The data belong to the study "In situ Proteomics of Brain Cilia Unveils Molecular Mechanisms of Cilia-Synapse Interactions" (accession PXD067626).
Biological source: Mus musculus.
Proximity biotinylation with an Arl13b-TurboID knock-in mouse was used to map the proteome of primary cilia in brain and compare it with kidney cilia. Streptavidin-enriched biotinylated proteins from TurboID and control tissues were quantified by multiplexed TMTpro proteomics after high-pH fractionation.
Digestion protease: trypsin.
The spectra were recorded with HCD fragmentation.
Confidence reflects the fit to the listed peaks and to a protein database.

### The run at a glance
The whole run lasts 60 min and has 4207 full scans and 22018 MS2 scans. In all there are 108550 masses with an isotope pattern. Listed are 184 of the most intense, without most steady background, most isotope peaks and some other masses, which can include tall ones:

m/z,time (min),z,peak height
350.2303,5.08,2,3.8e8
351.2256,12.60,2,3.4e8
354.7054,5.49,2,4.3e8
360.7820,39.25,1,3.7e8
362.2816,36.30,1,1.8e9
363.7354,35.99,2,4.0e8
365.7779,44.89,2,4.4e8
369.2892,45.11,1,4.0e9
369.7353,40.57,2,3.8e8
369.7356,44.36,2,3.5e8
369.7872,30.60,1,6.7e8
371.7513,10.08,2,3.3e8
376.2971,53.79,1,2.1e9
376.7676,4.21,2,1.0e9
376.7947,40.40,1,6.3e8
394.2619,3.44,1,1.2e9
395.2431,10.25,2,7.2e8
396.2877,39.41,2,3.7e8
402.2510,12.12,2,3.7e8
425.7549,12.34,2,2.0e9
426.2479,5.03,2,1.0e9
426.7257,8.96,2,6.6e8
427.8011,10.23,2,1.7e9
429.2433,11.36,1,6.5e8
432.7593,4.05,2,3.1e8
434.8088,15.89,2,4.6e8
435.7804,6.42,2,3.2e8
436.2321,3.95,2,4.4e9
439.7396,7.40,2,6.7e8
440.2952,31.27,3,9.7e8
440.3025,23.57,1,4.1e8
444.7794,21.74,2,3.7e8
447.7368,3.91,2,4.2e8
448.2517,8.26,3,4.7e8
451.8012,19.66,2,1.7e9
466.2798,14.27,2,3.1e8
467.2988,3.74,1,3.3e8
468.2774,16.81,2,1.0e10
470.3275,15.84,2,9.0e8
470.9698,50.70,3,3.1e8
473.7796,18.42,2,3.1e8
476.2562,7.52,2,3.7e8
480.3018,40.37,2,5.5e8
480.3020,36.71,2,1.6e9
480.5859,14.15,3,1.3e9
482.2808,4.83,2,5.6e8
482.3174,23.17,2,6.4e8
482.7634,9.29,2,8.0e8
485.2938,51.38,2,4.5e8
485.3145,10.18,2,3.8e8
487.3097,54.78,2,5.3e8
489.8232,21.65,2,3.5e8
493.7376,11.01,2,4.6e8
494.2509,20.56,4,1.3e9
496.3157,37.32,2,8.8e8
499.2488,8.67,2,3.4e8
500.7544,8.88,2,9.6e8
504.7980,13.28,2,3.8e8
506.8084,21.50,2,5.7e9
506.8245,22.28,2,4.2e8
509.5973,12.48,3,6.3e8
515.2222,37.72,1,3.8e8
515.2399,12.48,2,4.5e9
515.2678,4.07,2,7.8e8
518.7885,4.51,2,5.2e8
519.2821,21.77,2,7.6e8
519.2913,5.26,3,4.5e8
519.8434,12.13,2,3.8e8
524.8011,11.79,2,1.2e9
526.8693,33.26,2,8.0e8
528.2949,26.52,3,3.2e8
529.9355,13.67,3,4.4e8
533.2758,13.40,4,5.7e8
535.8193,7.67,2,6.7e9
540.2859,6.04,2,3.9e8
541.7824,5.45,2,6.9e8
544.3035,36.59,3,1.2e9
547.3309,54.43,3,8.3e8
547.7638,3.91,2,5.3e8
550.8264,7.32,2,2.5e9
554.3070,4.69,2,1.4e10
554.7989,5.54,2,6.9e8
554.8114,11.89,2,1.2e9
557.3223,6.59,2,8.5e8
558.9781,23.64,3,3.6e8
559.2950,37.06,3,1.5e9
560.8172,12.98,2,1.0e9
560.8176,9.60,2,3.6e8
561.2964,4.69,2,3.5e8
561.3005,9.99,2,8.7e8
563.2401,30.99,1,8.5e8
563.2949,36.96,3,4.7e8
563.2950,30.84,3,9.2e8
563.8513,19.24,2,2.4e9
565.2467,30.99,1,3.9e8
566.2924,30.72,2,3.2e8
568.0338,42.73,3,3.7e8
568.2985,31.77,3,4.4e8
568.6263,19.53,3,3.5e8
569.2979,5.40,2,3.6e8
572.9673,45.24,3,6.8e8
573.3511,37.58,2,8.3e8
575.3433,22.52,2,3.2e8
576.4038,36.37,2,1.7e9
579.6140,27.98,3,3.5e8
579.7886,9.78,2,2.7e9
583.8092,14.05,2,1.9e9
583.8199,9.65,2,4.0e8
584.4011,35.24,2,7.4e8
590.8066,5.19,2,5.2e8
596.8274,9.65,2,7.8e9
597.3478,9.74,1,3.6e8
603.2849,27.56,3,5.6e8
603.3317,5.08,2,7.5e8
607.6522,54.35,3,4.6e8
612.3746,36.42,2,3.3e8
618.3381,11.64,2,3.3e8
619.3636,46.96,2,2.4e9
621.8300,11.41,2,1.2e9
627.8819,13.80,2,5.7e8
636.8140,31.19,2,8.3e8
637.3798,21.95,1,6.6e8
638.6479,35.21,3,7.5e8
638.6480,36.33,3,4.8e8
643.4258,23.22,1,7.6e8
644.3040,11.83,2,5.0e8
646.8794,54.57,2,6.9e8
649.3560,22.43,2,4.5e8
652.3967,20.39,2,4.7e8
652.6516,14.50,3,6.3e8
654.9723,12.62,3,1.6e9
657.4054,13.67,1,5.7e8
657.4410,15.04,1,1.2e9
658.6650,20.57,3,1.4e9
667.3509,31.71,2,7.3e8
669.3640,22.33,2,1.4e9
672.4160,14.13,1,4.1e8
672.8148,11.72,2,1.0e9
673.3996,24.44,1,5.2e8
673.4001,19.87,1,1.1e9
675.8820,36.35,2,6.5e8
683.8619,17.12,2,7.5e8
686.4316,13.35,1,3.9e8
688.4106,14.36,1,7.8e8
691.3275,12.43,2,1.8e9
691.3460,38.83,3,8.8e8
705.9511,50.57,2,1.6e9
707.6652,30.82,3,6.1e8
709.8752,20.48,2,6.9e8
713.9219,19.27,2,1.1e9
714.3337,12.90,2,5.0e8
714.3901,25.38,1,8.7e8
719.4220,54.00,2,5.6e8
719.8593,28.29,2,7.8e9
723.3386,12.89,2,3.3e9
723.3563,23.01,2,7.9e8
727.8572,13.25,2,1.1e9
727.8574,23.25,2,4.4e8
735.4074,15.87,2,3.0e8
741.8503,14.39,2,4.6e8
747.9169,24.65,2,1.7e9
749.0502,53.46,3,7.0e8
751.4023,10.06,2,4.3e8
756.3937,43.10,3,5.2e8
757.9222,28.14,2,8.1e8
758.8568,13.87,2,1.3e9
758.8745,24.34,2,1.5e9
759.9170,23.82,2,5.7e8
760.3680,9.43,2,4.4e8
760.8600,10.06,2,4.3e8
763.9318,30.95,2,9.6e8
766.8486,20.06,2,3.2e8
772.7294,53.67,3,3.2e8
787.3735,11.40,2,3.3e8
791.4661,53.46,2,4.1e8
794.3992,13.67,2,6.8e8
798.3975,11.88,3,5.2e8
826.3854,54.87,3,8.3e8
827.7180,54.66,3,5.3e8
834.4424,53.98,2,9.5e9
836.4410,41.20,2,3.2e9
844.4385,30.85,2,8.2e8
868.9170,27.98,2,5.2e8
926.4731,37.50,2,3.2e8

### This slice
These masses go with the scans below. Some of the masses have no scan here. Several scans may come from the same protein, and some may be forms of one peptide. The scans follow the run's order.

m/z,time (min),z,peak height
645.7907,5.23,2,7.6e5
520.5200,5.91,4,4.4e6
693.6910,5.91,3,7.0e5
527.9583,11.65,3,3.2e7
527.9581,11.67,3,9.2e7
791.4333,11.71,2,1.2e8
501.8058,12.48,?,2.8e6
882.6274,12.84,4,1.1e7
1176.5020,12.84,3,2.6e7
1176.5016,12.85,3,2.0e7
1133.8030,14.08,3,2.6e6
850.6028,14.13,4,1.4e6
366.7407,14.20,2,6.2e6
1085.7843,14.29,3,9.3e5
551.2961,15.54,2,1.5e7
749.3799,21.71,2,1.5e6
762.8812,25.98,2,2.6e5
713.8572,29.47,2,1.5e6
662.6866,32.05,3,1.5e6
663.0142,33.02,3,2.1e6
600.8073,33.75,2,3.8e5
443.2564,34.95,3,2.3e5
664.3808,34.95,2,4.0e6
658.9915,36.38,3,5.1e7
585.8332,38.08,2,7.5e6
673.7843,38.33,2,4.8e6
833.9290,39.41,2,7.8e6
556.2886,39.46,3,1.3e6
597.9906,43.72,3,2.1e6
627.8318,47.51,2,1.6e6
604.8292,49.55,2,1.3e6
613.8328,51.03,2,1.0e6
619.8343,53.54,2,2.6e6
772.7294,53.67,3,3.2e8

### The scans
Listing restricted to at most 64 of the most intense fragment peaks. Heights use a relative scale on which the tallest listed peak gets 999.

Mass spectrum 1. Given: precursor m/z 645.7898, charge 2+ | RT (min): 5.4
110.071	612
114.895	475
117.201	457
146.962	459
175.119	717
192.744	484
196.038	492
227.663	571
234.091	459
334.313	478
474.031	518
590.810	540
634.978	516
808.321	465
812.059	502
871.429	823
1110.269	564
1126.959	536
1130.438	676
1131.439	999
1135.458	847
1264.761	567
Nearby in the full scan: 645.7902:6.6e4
Annotation: none
Putative IDs: unidentified

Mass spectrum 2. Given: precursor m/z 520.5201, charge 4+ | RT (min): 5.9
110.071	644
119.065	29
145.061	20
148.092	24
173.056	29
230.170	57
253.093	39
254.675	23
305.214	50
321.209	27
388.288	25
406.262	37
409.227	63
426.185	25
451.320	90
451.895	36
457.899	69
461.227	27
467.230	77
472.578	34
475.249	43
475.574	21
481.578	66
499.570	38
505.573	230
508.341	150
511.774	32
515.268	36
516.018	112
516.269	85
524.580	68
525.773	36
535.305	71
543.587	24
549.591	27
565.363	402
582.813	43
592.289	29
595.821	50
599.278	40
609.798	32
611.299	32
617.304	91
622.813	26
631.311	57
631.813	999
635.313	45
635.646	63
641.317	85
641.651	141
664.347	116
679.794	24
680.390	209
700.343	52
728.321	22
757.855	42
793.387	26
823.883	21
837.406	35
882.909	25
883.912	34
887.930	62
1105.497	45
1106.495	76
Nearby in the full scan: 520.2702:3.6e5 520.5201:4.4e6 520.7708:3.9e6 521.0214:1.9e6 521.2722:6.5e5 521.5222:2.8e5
Annotation:
451.32 y1
508.34 y2
254.68 y2++
565.36 y3
680.39 y4
409.23 y5++
515.27 y7++
472.58 y10+++
837.41 y12++
406.26 b1
535.31 b2
664.35 b3
793.39 b4
475.25 b5++
525.77 b6++
631.81 b8++
700.34 b9++
467.23 b9+++
757.86 b10++
505.57 b10+++
524.58 b11+++
543.59 b12+++
622.81 b8-H2O++
516.02 p-H2O++++
516.27 p-NH3++++
145.06 internal DG-CO
173.06 internal DG
253.09 internal N[Deamidated]H
110.07 imm. H
305.21 intact tag
Putative IDs:
#1 [TMTpro]-TEEERTPN[Deamidated]HDGGK[TMTpro] - 0.98
From: Neural cell adhesion molecule 1 (Ncam1, P13595)

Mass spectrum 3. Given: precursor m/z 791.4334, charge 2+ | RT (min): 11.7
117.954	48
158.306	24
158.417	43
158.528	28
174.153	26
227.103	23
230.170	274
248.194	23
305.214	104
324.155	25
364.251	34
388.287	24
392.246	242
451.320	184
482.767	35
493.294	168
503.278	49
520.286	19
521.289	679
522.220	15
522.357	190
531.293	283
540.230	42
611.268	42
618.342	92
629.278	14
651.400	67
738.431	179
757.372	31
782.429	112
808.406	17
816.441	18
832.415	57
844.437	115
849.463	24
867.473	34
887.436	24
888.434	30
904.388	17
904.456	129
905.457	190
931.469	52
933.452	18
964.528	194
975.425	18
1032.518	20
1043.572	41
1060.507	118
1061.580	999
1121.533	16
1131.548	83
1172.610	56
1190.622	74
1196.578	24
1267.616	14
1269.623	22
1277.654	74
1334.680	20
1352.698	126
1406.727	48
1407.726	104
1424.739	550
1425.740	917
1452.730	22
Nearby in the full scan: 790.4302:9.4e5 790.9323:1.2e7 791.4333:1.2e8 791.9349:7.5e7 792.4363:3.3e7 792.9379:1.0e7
Annotation:
451.32 y1
522.36 y2
651.40 y3
738.43 y4
867.47 y5
964.53 y6
482.77 y6++
1061.58 y7
531.29 y7++
1190.62 y8
392.25 b1
521.29 b2
618.34 b3
844.44 b5
931.47 b6
1060.51 b7
1131.55 b8
849.46 y5-H2O
1043.57 y7-H2O
1172.61 y8-H2O
503.28 b2-H2O
364.25 a1
493.29 a2
816.44 a5
1032.52 a7
782.43 p-H2O++
227.10 internal EP
324.16 internal EPP
540.23 internal PPESE
611.27 internal PPESEA
305.21 intact tag
Putative IDs:
#1 [TMTpro]-SEPPESEAK[TMTpro] - 0.99
From: Neural cell adhesion molecule 1 (Ncam1, P13595)

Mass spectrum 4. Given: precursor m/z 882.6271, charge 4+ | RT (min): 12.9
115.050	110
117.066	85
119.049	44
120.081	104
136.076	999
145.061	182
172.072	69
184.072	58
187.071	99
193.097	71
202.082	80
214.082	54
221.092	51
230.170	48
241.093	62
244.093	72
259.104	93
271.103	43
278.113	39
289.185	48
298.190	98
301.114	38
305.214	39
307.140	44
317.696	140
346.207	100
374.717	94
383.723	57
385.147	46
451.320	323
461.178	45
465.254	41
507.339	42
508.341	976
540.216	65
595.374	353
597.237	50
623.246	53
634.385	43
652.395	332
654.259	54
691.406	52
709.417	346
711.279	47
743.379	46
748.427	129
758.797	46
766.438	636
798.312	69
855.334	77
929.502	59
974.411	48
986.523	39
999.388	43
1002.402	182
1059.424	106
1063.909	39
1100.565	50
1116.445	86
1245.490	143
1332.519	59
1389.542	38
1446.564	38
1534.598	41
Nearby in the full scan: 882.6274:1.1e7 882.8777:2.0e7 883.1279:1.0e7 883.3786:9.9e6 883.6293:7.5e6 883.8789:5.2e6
Annotation:
451.32 y1
508.34 y2
595.37 y3
298.19 y3++
652.40 y4
709.42 y5
766.44 y6
383.72 y6++
929.50 y7
465.25 y7++
986.52 y8
1100.57 y10
115.05 b2
202.08 b3
259.10 b4
540.22 b7
597.24 b8
654.26 b9
711.28 b10
798.31 b11
855.33 b12
1002.40 b13
1059.42 b14
1116.45 b15
1245.49 b16
623.25 b16++
1332.52 b17
1389.54 b18
1446.56 b19
289.19 y3-H2O++
634.39 y4-H2O
317.70 y4-H2O++
691.41 y5-H2O
346.21 y5-H2O++
748.43 y6-H2O
374.72 y6-H2O++
184.07 b3-H2O
241.09 b4-H2O
385.15 b6-H2O
974.41 a13
117.07 internal GS-CO
145.06 internal GS
172.07 internal GGG
187.07 internal GE
193.10 internal YG-CO
221.09 internal YG
244.09 internal GGE
278.11 internal YGG
301.11 internal GGGE
120.08 imm. F
136.08 imm. Y
305.21 intact tag
Putative IDs:
#1 GGSGGSHGGGSGFGGESGGSYGGGEEASGSGGGYGGGSGK[TMTpro] - 0.99
From: Keratin, type I cytoskeletal 9 (KRT9, P35527, Homo sapiens) (or a close relative), a common contaminant

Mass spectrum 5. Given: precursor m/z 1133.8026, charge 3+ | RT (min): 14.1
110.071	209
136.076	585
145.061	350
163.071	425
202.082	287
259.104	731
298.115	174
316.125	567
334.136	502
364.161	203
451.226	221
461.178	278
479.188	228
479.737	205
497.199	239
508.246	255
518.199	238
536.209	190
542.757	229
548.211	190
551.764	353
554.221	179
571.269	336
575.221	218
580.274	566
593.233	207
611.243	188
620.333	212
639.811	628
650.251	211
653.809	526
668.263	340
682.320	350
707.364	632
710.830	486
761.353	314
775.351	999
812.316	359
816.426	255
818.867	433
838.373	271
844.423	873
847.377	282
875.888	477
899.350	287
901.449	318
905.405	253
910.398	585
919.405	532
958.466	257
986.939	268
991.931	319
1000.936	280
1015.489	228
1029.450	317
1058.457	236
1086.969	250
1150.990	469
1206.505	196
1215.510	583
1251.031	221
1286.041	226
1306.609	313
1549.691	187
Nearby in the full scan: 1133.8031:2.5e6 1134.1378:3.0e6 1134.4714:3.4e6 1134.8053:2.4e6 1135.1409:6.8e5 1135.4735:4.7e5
Annotation:
163.07 y2
334.14 y5
497.20 y6
554.22 y7
611.24 y8
668.26 y9
812.32 y11
899.35 y12
620.33 b5
707.36 b6
844.42 b7
901.45 b8
451.23 b8++
958.47 b9
479.74 b9++
1015.49 b10
508.25 b10++
551.76 b11++
580.27 b12++
1306.61 b13
653.81 b13++
682.32 b14++
710.83 b15++
1549.69 b16
775.35 b16++
818.87 b17++
847.38 b18++
875.89 b19++
919.41 b20++
1000.94 b21++
1029.45 b22++
1150.99 b25++
1215.51 b26++
1251.03 b27++
145.06 y2-H2O
202.08 y3-H2O
259.10 y4-H2O
316.13 y5-H2O
479.19 y6-H2O
536.21 y7-H2O
593.23 y8-H2O
650.25 y9-H2O
542.76 b11-H2O++
571.27 b12-H2O++
838.37 b18-H2O++
910.40 b20-H2O++
991.93 b21-H2O++
1206.51 b26-H2O++
816.43 a7
110.07 imm. H
136.08 imm. Y
Putative IDs:
#1 [TMTpro]-GGSGGSHGGGSGFGGESGGSYGGGEEASGSGGGYGGGSG - 0.99
From: Keratin, type I cytoskeletal 9 (KRT9, P35527, Homo sapiens) (or a close relative), a common contaminant

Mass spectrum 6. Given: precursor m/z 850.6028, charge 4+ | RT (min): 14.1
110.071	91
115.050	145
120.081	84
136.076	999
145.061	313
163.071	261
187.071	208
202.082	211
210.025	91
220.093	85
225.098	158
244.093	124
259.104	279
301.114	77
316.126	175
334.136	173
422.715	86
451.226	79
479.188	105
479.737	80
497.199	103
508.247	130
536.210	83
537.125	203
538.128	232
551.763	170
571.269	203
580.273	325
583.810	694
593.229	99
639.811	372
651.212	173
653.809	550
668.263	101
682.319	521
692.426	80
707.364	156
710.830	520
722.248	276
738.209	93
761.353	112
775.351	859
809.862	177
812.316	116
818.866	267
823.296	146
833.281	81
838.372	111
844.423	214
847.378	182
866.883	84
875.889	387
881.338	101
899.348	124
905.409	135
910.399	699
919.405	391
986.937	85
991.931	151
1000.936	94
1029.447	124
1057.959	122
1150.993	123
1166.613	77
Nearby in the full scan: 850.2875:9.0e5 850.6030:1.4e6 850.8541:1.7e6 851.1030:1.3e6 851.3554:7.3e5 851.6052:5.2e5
Same neutral mass as scan 5, at another charge and at about the same time. Recurring here: scan 5's b22++, b25++, y2, y5, y6, y9, y11 and y12.
Annotation:
163.07 y2
220.09 y3
334.14 y5
497.20 y6
668.26 y9
812.32 y11
899.35 y12
707.36 b6
844.42 b7
422.72 b7++
451.23 b8++
479.74 b9++
508.25 b10++
551.76 b11++
580.27 b12++
653.81 b13++
682.32 b14++
710.83 b15++
775.35 b16++
818.87 b17++
847.38 b18++
875.89 b19++
919.41 b20++
1000.94 b21++
1029.45 b22++
1057.96 b23++
1150.99 b25++
145.06 y2-H2O
202.08 y3-H2O
259.10 y4-H2O
316.13 y5-H2O
479.19 y6-H2O
536.21 y7-H2O
593.23 y8-H2O
881.34 y12-H2O
571.27 b12-H2O++
809.86 b17-H2O++
838.37 b18-H2O++
866.88 b19-H2O++
910.40 b20-H2O++
991.93 b21-H2O++
115.05 internal GG
187.07 internal GE
225.10 internal SH
244.09 internal GGE
301.11 internal GGGE
110.07 imm. H
120.08 imm. F
136.08 imm. Y
Putative IDs:
#1 [TMTpro]-GGSGGSHGGGSGFGGESGGSYGGGEEASGSGGGYGGGSG - 0.99
From: Keratin, type I cytoskeletal 9 (KRT9, P35527, Homo sapiens) (or a close relative), a common contaminant

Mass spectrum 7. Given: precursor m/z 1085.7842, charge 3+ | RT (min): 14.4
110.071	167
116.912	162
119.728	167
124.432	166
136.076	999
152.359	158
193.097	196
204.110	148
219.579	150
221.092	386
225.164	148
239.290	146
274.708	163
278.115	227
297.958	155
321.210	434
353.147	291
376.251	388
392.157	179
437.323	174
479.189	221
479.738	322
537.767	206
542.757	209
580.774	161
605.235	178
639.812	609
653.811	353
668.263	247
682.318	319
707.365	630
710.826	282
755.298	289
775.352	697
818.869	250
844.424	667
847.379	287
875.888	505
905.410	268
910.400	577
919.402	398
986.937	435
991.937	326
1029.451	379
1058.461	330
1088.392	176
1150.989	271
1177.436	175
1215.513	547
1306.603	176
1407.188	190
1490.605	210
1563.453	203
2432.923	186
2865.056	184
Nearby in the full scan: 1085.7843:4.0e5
Against scan 6, the neutral mass is about 144.05 Da lighter. Recurring here: that scan's b15++, b16++, b17++, b18++, b19++, b20++, b22++ and b25++. Moved by the same mass: that scan's y6 to 353.15 (y4 here), y11 to 668.26 (y9 here), y12 to 755.30 (y10 here).
Annotation:
353.15 y4
668.26 y9
755.30 y10
707.37 b6
844.42 b7
479.74 b9++
1306.60 b13
653.81 b13++
682.32 b14++
710.83 b15++
775.35 b16++
818.87 b17++
847.38 b18++
875.89 b19++
919.40 b20++
1029.45 b22++
1150.99 b25++
1215.51 b26++
542.76 b11-H2O++
910.40 b20-H2O++
991.94 b21-H2O++
193.10 internal YG-CO
221.09 internal YG
278.12 internal YGG
110.07 imm. H
136.08 imm. Y
Putative IDs:
#1 [TMTpro]-GGSGGSHGGGSGFGGESGGSYGGGEEASGSGGGYGGG - 0.90
From: Keratin, type I cytoskeletal 9 (KRT9, P35527, Homo sapiens) (or a close relative), a common contaminant

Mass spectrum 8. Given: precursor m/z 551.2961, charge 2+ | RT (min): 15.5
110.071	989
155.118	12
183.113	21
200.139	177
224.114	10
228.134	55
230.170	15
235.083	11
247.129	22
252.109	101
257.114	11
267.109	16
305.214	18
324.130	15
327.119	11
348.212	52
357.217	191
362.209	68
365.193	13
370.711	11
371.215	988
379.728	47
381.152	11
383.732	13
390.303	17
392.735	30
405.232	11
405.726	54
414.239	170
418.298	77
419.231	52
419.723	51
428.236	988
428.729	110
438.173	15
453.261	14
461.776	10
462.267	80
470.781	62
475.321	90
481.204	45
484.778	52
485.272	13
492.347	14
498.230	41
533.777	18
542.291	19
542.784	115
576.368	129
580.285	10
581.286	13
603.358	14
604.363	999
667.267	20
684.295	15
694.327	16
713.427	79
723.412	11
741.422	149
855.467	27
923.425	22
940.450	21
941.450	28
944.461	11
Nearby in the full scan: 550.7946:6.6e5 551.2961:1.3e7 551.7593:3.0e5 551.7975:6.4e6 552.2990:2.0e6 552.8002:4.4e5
Annotation:
247.13 y2
498.23 y4
684.30 y6
418.30 b1
475.32 b2
604.36 b3
741.42 b4
371.22 b4++
855.47 b5
428.24 b5++
484.78 b6++
481.20 y4-NH3
667.27 y6-NH3
723.41 b4-H2O
362.21 b4-H2O++
419.23 b5-H2O++
419.72 b5-NH3++
390.30 a1
576.37 a3
713.43 a4
542.29 p-H2O++
542.78 p-NH3++
200.14 internal NI-CO
224.11 internal HN-CO
228.13 internal NI
252.11 internal HN
267.11 internal EH
324.13 internal GEH
365.19 internal HNI
381.15 internal EHN
438.17 internal GEHN
110.07 imm. H
305.21 intact tag
Putative IDs:
#1 [TMTpro]-LGEHNID - 0.95
From: Trypsin (P00761, Sus scrofa), a common contaminant

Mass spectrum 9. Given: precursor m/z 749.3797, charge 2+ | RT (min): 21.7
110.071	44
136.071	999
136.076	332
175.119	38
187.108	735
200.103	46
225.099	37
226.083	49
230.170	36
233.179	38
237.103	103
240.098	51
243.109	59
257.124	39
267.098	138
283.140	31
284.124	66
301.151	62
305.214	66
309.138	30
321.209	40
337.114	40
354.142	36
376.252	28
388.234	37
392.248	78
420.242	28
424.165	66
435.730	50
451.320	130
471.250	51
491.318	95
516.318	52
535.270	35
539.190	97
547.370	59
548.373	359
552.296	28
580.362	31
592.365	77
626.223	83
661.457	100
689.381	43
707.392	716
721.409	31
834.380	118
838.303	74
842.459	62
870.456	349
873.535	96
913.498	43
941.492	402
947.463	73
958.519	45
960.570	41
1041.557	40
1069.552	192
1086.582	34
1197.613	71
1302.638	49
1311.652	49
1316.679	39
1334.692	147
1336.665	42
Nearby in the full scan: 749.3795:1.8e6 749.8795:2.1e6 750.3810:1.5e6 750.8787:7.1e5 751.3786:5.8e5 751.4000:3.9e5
Annotation:
187.11 y2
301.15 y3
392.25 b1
491.32 b2
592.37 b3
707.39 b4
870.46 b5
941.49 b6
1069.55 b7
1197.61 b8
1311.65 b9
283.14 y3-H2O
284.12 y3-NH3
689.38 b4-H2O
842.46 a5
913.50 a6
1041.56 a7
200.10 internal AQ
243.11 internal QN
257.12 internal QQ
136.08 imm. Y
305.21 intact tag
Putative IDs:
#1 [TMTpro]-SVTDYAQQNPA - 0.99
From: Unconventional myosin-VI (Myo6, E9PVU0)

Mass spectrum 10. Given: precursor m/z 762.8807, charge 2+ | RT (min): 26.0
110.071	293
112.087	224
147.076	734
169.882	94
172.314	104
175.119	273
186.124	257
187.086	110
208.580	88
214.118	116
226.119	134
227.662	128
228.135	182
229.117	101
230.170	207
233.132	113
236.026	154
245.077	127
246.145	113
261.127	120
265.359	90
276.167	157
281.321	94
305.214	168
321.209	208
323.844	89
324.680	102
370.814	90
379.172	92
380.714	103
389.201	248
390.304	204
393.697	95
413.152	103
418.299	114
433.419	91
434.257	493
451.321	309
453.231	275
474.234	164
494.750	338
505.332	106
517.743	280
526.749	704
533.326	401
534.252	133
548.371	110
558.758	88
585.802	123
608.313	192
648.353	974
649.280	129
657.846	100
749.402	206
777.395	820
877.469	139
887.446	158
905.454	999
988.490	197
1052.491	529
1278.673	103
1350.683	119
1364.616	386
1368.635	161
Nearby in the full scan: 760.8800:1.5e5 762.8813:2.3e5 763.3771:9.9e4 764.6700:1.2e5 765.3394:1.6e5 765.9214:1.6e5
Annotation:
147.08 y1
246.15 y2
434.26 b1
533.33 b2
648.35 b3
777.40 b4
905.45 b5
1052.49 b6
228.14 y2-H2O
229.12 y2-NH3
887.45 b5-H2O
988.49 b6-CH4SO
505.33 a2
749.40 a4
305.21 intact tag
Putative IDs:
#1 [TMTpro]-EVDEQM[Oxidation]LNVQ - 0.99
From: Tubulin beta-2A chain (Tubb2a, Q7TMM9) (or a close relative)

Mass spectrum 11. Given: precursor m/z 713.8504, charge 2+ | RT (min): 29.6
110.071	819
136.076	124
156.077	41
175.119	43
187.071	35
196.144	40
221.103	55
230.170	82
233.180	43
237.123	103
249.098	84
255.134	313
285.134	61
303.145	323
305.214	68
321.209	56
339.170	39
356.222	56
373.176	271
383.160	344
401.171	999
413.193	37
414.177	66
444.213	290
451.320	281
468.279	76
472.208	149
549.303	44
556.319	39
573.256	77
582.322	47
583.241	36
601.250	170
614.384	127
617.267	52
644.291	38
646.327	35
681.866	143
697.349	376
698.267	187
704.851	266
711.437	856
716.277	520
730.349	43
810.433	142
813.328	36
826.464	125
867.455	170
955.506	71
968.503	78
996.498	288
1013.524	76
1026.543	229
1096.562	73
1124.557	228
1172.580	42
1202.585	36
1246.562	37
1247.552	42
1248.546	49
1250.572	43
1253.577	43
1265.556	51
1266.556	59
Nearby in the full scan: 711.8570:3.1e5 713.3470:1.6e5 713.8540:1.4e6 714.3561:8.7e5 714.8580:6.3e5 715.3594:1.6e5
Annotation:
303.15 y2
617.27 y5
730.35 y6
468.28 b1
582.32 b2
697.35 b3
810.43 b4
867.46 b5
996.50 b6
1124.56 b7
285.13 y2-H2O
413.19 y3-H2O
414.18 y3-NH3
968.50 a6
1096.56 a7
704.85 p-H2O++
110.07 imm. H
136.08 imm. Y
305.21 intact tag
Putative IDs:
#1 [TMTpro]-YNDLGEQHF - 0.99
From: Albumin (Alb, P07724)

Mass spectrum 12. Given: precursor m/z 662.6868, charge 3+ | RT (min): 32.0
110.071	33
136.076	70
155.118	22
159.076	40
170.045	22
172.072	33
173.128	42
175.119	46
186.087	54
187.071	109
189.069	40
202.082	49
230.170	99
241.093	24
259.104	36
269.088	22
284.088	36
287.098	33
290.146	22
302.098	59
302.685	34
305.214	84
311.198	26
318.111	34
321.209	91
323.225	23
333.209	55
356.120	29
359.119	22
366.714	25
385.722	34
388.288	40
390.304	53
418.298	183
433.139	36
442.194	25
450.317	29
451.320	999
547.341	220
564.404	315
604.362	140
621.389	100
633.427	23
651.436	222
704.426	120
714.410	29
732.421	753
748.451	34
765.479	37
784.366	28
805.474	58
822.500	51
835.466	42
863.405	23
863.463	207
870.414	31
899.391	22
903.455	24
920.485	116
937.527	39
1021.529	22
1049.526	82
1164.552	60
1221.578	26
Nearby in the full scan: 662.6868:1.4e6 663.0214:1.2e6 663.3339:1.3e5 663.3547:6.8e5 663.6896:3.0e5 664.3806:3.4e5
Annotation:
451.32 y1
564.40 y2
651.44 y3
765.48 y4
822.50 y5
937.53 y6
418.30 b1
547.34 b2
604.36 b3
732.42 b4
863.46 b5
920.49 b6
1049.53 b7
1164.55 b8
1221.58 b9
633.43 y3-H2O
748.45 y4-NH3
805.47 y5-NH3
714.41 b4-H2O
903.46 b6-NH3
390.30 a1
704.43 a4
835.47 a5
1021.53 a7
159.08 internal EG-CO
172.07 internal GN
186.09 internal GQ
187.07 internal EG
189.07 internal MG
202.08 internal NS
241.09 internal GNS-H2O
259.10 internal GNS
284.09 internal GED-H2O
287.10 internal DGN
302.10 internal GED
318.11 internal MGE
359.12 internal GEDG
433.14 internal MGED
305.21 intact tag
Putative IDs:
#1 [TMTpro]-LEGQMGEDGNSIK[TMTpro] - 0.99
From: Neural cell adhesion molecule 1 (Ncam1, P13595)

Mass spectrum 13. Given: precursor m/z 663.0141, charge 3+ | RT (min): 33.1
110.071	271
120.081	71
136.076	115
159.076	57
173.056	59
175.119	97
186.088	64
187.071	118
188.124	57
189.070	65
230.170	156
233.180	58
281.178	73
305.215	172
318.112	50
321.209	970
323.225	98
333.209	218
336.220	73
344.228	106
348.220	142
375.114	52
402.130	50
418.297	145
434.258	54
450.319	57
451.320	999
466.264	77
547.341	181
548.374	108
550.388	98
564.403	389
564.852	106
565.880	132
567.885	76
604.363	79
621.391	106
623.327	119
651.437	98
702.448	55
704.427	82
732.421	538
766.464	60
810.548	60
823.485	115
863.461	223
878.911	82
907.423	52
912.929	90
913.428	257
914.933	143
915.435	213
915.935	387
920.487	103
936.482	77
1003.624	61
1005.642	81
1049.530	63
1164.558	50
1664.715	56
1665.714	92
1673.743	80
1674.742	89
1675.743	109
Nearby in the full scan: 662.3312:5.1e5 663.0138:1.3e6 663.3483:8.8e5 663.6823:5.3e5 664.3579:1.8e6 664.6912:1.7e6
Compared with scan 12, the neutral mass is about 0.98 Da heavier. The peaks in common include scan 12's b4, b5, b6, b7, b8, y1, y2 and y3. Moved by the same mass: scan 12's y4 to 766.46, y5 to 823.49.
Annotation:
451.32 y1
564.40 y2
651.44 y3
766.46 y4
823.49 y5
418.30 b1
547.34 b2
604.36 b3
732.42 b4
863.46 b5
920.49 b6
1049.53 b7
1164.56 b8
704.43 a4
318.11 internal MGE
375.11 internal DGN[Deamidated]S
305.22 intact tag
Putative IDs:
#1 [TMTpro]-LEGQMGEDGN[Deamidated]SIK[TMTpro] - 0.99
From: Neural cell adhesion molecule 1 (Ncam1, P13595)

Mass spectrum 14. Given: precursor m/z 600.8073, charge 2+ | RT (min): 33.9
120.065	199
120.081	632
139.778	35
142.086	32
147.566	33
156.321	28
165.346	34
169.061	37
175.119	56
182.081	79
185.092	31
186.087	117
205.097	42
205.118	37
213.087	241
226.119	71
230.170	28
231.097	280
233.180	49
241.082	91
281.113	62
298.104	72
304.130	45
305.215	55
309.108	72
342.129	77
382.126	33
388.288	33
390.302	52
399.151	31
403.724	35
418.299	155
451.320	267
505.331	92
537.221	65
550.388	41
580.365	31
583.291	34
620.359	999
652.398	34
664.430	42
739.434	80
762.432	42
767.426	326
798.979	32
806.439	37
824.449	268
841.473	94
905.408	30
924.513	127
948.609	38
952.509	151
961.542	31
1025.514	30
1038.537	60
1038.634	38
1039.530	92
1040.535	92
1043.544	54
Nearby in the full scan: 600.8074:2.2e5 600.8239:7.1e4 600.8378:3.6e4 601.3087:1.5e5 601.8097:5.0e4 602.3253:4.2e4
Annotation:
120.07 y1
418.30 b1
505.33 b2
620.36 b3
767.43 b4
824.45 b5
952.51 b6
231.10 y2-H2O
806.44 b5-H2O
390.30 a1
739.43 a4
924.51 a6
186.09 internal GQ
205.10 internal FG
120.08 imm. F
305.22 intact tag
Putative IDs:
#1 [TMTpro]-LSDFGQET - 0.99
From: Phenylalanine-4-hydroxylase (Pah, P16331)

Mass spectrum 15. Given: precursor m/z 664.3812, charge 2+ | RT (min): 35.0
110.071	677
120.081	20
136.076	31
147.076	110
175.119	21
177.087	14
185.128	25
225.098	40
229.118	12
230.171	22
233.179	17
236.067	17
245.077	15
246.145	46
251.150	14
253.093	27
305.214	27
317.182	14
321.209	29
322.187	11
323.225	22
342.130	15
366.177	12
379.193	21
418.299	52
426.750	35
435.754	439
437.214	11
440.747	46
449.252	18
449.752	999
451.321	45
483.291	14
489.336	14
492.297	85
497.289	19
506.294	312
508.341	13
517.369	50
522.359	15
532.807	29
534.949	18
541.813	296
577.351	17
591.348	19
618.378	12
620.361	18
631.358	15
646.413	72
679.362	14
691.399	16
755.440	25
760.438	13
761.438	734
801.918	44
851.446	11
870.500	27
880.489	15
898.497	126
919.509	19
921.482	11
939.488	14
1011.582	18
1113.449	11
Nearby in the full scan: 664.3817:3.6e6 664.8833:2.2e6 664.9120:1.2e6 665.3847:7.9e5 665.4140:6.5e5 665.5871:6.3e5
Annotation:
147.08 y1
246.15 y2
317.18 y3
418.30 b1
517.37 b2
646.41 b3
761.44 b4
898.50 b5
449.75 b5++
1011.58 b6
506.29 b6++
541.81 b7++
591.35 b8++
229.12 y2-NH3
880.49 b5-H2O
440.75 b5-H2O++
497.29 b6-H2O++
532.81 b7-H2O++
870.50 a5
185.13 internal LA
225.10 internal DH-CO
245.08 internal ED
251.15 internal HL
253.09 internal DH
322.19 internal HLA
366.18 internal DHL
437.21 internal DHLA
110.07 imm. H
305.21 intact tag
Putative IDs:
#1 [TMTpro]-LVEDHLAVQ - 0.99
From: 2-oxoglutarate dehydrogenase complex component E1 (Ogdh, Q60597)

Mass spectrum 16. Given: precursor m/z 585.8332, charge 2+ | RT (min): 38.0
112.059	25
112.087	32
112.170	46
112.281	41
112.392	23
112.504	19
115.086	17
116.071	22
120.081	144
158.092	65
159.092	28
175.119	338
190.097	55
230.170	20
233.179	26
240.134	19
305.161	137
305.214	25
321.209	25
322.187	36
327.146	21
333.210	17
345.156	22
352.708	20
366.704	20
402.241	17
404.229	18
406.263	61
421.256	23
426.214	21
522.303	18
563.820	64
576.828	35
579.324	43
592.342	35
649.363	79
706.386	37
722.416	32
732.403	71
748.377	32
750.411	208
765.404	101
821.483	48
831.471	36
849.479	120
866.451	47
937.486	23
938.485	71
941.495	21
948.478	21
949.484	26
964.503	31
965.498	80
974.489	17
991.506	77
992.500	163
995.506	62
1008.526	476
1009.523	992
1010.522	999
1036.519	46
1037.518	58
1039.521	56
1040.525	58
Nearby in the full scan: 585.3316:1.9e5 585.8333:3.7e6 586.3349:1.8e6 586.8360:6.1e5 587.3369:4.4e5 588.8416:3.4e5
Annotation:
175.12 y1
322.19 y2
421.26 y3
522.30 y4
579.32 y5
765.40 y6
406.26 b1
592.34 b2
649.36 b3
750.41 b4
849.48 b5
158.09 y1-NH3
305.16 y2-NH3
404.23 y3-NH3
748.38 y6-NH3
732.40 b4-H2O
831.47 b5-H2O
722.42 a4
821.48 a5
576.83 p-H2O++
327.15 internal WGT-H2O
345.16 internal WGT
112.09 imm. R-NH3
120.08 imm. F
159.09 imm. W
305.21 intact tag
Putative IDs:
#1 [TMTpro]-TWGTVFR - 0.99
From: Phenylalanine-4-hydroxylase (Pah, P16331)

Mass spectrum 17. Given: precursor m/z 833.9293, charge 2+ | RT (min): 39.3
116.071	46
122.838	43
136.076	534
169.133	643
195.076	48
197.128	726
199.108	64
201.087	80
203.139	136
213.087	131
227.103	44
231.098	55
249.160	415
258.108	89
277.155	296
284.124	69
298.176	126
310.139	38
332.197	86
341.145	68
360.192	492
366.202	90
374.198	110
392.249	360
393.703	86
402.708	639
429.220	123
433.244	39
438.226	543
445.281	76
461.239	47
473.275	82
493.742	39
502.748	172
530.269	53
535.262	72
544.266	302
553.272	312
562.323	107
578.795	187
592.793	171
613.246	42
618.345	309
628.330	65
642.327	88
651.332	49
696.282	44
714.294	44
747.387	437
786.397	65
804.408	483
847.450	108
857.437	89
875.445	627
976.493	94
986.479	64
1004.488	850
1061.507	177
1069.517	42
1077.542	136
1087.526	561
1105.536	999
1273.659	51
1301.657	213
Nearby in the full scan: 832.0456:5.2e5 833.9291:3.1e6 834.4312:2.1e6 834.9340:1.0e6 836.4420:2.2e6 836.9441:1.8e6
Annotation:
203.14 y2
366.20 y3
562.32 y5
392.25 b1
618.35 b3
747.39 b4
804.41 b5
875.45 b6
1004.49 b7
1105.54 b8
1301.66 b10
786.40 b5-H2O
857.44 b6-H2O
986.48 b7-H2O
1087.53 b8-H2O
847.45 a6
976.49 a7
1077.54 a8
1273.66 a10
169.13 internal PV-CO
197.13 internal PV
199.11 internal TP
201.09 internal AE
213.09 internal ET-H2O
227.10 internal PE
231.10 internal ET
249.16 internal YL-CO
258.11 internal EGA
277.16 internal YL
298.18 internal TPV
360.19 internal PVY
461.24 internal TPVY
473.28 internal PVYL
613.25 internal PEEGAE
136.08 imm. Y
Putative IDs:
#1 [TMTpro]-SPEEGAETPVYLA - 0.99
From: Carbonyl reductase [NADPH] 1 (Cbr1, P48758)

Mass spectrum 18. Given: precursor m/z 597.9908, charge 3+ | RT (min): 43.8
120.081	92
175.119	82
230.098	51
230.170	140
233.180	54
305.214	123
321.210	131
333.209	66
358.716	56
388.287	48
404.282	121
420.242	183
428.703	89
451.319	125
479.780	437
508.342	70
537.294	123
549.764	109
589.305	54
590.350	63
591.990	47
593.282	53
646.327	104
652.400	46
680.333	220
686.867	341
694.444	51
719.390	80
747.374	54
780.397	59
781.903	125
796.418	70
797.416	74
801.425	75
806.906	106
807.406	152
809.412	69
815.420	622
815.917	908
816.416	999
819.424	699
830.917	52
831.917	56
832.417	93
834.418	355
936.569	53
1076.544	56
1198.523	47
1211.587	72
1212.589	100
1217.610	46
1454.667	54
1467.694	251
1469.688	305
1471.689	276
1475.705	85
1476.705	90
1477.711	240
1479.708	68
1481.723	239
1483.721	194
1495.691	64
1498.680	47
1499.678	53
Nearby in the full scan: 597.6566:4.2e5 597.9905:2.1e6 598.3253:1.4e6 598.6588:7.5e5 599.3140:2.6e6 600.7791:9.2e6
Annotation:
451.32 y1
508.34 y2
694.44 y4
479.78 y6++
537.29 y7++
686.87 y10++
420.24 b1
590.35 b3
719.39 b4
834.42 b5
591.99 p-H2O+++
305.21 intact tag
Putative IDs:
#1 [TMTpro]-DAVEDLESVGK[TMTpro], carrying a sodium ion in place of a proton (+21.982 Da) at an undetermined site - 0.90
From: Dermcidin (DCD, P81605, Homo sapiens), a common contaminant

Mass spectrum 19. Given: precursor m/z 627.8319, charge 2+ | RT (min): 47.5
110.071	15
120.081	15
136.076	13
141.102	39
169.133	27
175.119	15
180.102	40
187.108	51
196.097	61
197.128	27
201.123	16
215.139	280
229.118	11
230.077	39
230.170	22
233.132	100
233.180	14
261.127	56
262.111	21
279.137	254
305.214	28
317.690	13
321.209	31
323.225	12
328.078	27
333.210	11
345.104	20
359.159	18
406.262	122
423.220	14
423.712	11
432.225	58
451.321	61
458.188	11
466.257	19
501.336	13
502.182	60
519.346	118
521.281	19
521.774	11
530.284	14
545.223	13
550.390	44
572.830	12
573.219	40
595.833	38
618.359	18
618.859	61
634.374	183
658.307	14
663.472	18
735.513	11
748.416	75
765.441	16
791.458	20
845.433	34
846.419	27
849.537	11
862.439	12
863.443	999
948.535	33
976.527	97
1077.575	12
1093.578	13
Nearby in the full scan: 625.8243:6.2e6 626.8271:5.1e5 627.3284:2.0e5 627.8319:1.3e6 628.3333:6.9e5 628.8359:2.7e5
Annotation:
279.14 y2
406.26 b1
519.35 b2
634.37 b3
748.42 b4
863.44 b5
976.53 b6
215.14 y2-CH4SO
261.13 y2-H2O
501.34 b2-H2O
845.43 b5-H2O
846.42 b5-NH3
948.54 a6
595.83 p-CH4SO++
201.12 internal LD-CO
229.12 internal LD
230.08 internal DN
345.10 internal DND
458.19 internal LDND
305.21 intact tag
Putative IDs:
#1 [TMTpro]-TLDNDIM[Oxidation]L - 0.99
From: Trypsin (P00761, Sus scrofa), a common contaminant

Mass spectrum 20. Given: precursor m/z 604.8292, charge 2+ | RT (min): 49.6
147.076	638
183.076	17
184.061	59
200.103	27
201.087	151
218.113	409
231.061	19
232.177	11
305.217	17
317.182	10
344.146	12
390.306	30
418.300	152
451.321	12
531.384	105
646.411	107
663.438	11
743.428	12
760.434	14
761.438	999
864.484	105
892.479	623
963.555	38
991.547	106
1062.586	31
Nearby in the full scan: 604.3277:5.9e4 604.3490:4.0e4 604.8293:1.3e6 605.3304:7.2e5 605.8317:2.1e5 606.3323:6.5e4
Annotation:
147.08 y1
218.11 y2
317.18 y3
418.30 b1
531.38 b2
646.41 b3
761.44 b4
892.48 b5
991.55 b6
1062.59 b7
200.10 y2-H2O
201.09 y2-NH3
743.43 b4-H2O
390.31 a1
864.48 a5
963.56 a6
231.06 internal DD
344.15 internal IDD
305.22 intact tag
Putative IDs:
#1 [TMTpro]-LIDDMVAQ - 0.99
From: Isocitrate dehydrogenase [NADP], mitochondrial (Idh2, P54071) (or a close relative)

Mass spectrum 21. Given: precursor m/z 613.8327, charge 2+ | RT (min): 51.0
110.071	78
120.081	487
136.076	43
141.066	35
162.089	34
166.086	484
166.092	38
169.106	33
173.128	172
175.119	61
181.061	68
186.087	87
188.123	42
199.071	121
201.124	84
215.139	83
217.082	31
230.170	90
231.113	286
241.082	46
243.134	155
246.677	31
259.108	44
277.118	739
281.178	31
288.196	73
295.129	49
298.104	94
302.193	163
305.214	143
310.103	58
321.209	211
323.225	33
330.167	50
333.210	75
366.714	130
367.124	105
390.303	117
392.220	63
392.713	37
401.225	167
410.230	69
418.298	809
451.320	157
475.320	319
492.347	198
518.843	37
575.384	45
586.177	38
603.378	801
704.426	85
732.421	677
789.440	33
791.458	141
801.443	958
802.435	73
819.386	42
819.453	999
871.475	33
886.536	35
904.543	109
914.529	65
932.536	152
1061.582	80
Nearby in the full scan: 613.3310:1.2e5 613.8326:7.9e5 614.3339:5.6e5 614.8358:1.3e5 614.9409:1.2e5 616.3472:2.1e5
Annotation:
166.09 y1
295.13 y2
418.30 b1
475.32 b2
603.38 b3
732.42 b4
819.45 b5
932.54 b6
1061.58 b7
277.12 y2-H2O
801.44 b5-H2O
914.53 b6-H2O
390.30 a1
575.38 a3
704.43 a4
791.46 a5
904.54 a6
173.13 internal SL-CO
186.09 internal GQ
199.07 internal ES-H2O
201.12 internal SL
215.14 internal LE-CO
217.08 internal ES
243.13 internal LE
330.17 internal ESL
120.08 imm. F
305.21 intact tag
Putative IDs:
#1 [TMTpro]-IGQESLEF - 0.99
From: Neural cell adhesion molecule 1 (Ncam1, P13595)

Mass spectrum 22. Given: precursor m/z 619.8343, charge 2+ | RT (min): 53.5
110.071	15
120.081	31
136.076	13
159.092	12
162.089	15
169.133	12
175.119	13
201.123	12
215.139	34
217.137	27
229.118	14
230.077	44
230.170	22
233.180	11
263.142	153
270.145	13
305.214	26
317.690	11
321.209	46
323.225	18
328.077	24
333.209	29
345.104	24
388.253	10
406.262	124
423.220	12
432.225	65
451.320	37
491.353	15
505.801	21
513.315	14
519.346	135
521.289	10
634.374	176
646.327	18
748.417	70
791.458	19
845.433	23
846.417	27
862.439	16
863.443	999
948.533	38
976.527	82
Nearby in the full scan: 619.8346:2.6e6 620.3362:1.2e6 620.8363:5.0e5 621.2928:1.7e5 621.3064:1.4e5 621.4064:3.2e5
Against scan 19, the neutral mass is about 16.00 Da lighter. The peaks in common include scan 19's b1, b2, b3, b4, b5 and b6. Shifted by that mass: that scan's y2 to 263.14.
Annotation:
263.14 y2
406.26 b1
519.35 b2
634.37 b3
748.42 b4
863.44 b5
976.53 b6
845.43 b5-H2O
846.42 b5-NH3
491.35 a2
948.53 a6
201.12 internal LD-CO
229.12 internal LD
230.08 internal DN
345.10 internal DND
305.21 intact tag
Putative IDs:
#1 [TMTpro]-TLDNDIML - 0.99
From: Trypsin (P00761, Sus scrofa), a common contaminant

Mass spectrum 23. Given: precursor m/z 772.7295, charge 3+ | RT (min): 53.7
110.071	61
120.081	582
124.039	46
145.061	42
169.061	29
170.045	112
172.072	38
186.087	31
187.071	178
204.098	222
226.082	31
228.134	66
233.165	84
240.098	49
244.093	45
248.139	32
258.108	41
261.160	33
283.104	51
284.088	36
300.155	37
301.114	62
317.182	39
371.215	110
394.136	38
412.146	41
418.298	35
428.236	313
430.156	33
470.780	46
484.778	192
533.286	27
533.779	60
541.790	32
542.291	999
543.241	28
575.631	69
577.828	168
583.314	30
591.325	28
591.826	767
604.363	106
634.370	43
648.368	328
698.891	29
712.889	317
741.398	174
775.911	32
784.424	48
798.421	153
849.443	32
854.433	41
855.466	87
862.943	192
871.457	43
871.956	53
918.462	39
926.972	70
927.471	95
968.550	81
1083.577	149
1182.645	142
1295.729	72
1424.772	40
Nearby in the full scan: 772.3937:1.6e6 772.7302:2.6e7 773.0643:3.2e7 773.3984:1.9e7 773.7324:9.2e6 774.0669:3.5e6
Against scan 8, this peptide measures about 1214.59 Da heavier. The peaks in common include scan 8's b1, b3, b4++, b5, b5++ and b6++.
Annotation:
204.10 y2
317.18 y3
418.30 b1
604.36 b3
371.22 b4++
855.47 b5
428.24 b5++
968.55 b6
484.78 b6++
1083.58 b7
542.29 b7++
1182.65 b8
591.83 b8++
1295.73 b9
648.37 b9++
1424.77 b10
712.89 b10++
741.40 b11++
798.42 b12++
862.94 b13++
926.97 b14++
186.09 y2-H2O
187.07 y2-NH3
300.16 y3-NH3
533.29 b7-H2O++
533.78 b7-NH3++
583.31 b8-NH3++
854.43 b13-NH3++
918.46 b14-NH3++
172.07 internal GN
226.08 internal NE-H2O
228.13 internal NI
233.17 internal FI-CO
240.10 internal EQ-H2O
244.09 internal NE
258.11 internal EQ
261.16 internal FI
283.10 internal EGN-H2O
301.11 internal EGN
430.16 internal EGNE
110.07 imm. H
120.08 imm. F
927.47 b14++ isotope
Putative IDs:
#1 [TMTpro]-LGEHNIDVLEGNEQFINA - 0.99
From: Trypsin (P00761, Sus scrofa), a common contaminant

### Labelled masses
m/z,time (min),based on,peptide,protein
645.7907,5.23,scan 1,unknown,-
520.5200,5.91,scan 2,[TMTpro]-TEEERTPN[Deamidated]HDGGK[TMTpro],Ncam1
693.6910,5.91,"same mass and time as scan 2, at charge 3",[TMTpro]-TEEERTPN[Deamidated]HDGGK[TMTpro],Ncam1
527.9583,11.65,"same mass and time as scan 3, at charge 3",[TMTpro]-SEPPESEAK[TMTpro],Ncam1
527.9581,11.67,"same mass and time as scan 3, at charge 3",[TMTpro]-SEPPESEAK[TMTpro],Ncam1
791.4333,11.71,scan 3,[TMTpro]-SEPPESEAK[TMTpro],Ncam1
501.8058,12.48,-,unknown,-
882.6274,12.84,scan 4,GGSGGSHGGGSGFGGESGGSYGGGEEASGSGGGYGGGSGK[TMTpro],"KRT9 of Homo sapiens (or a close relative), a contaminant"
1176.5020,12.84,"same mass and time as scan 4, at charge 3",GGSGGSHGGGSGFGGESGGSYGGGEEASGSGGGYGGGSGK[TMTpro],"KRT9 of Homo sapiens (or a close relative), a contaminant"
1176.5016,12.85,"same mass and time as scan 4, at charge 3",GGSGGSHGGGSGFGGESGGSYGGGEEASGSGGGYGGGSGK[TMTpro],"KRT9 of Homo sapiens (or a close relative), a contaminant"
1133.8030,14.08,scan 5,[TMTpro]-GGSGGSHGGGSGFGGESGGSYGGGEEASGSGGGYGGGSG,"KRT9 of Homo sapiens (or a close relative), a contaminant"
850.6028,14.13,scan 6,[TMTpro]-GGSGGSHGGGSGFGGESGGSYGGGEEASGSGGGYGGGSG,"KRT9 of Homo sapiens (or a close relative), a contaminant"
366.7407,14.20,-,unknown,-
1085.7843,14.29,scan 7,[TMTpro]-GGSGGSHGGGSGFGGESGGSYGGGEEASGSGGGYGGG,"KRT9 of Homo sapiens (or a close relative), a contaminant"
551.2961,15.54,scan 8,[TMTpro]-LGEHNID,"Trypsin (P00761) of Sus scrofa, a contaminant"
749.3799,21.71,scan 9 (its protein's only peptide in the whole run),[TMTpro]-SVTDYAQQNPA,Myo6 (rests on one peptide)
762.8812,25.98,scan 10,[TMTpro]-EVDEQM[Oxidation]LNVQ,Tubb2a (or a close relative)
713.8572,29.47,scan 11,[TMTpro]-YNDLGEQHF,Alb
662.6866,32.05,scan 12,[TMTpro]-LEGQMGEDGNSIK[TMTpro],Ncam1
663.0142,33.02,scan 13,[TMTpro]-LEGQMGEDGN[Deamidated]SIK[TMTpro],Ncam1
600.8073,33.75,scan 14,[TMTpro]-LSDFGQET,Pah
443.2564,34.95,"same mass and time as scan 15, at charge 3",[TMTpro]-LVEDHLAVQ,Ogdh
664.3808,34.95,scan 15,[TMTpro]-LVEDHLAVQ,Ogdh
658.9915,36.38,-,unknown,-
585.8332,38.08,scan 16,[TMTpro]-TWGTVFR,Pah
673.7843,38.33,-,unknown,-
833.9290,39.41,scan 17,[TMTpro]-SPEEGAETPVYLA,Cbr1
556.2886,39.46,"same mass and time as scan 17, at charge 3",[TMTpro]-SPEEGAETPVYLA,Cbr1
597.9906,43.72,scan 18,[TMTpro]-DAVEDLESVGK[TMTpro] with a sodium ion in place of a proton (+21.982 Da); the site is not settled,"DCD of Homo sapiens, a contaminant"
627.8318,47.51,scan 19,[TMTpro]-TLDNDIM[Oxidation]L,"Trypsin (P00761) of Sus scrofa, a contaminant"
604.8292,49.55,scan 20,[TMTpro]-LIDDMVAQ,Idh2 (or a close relative)
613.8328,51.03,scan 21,[TMTpro]-IGQESLEF,Ncam1
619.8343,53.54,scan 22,[TMTpro]-TLDNDIML,"Trypsin (P00761) of Sus scrofa, a contaminant"
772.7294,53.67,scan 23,[TMTpro]-LGEHNIDVLEGNEQFINA,"Trypsin (P00761) of Sus scrofa, a contaminant"

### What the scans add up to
- Scans 2, 3, 12, 13 and 21: 4 peptides of Neural cell adhesion molecule 1 (Ncam1, P13595). These scans cover residues 486-493, 607-619, 783-795 and 1084-1092 of its 1115 residues.
- Scans 4, 5, 6 and 7: 3 peptides of Keratin, type I cytoskeletal 9 (KRT9, P35527, Homo sapiens), a common contaminant. These scans cover residues 580-619 of its 623 residues.
- Scans 8, 19, 22 and 23: 3 peptides of Trypsin (P00761, Sus scrofa), a common contaminant. These scans cover residues 58-75 and 88-95 of its 231 residues.
- Scans 14 and 16: 2 peptides of Phenylalanine-4-hydroxylase (Pah, P16331). These scans cover residues 15-22 and 186-192 of its 453 residues.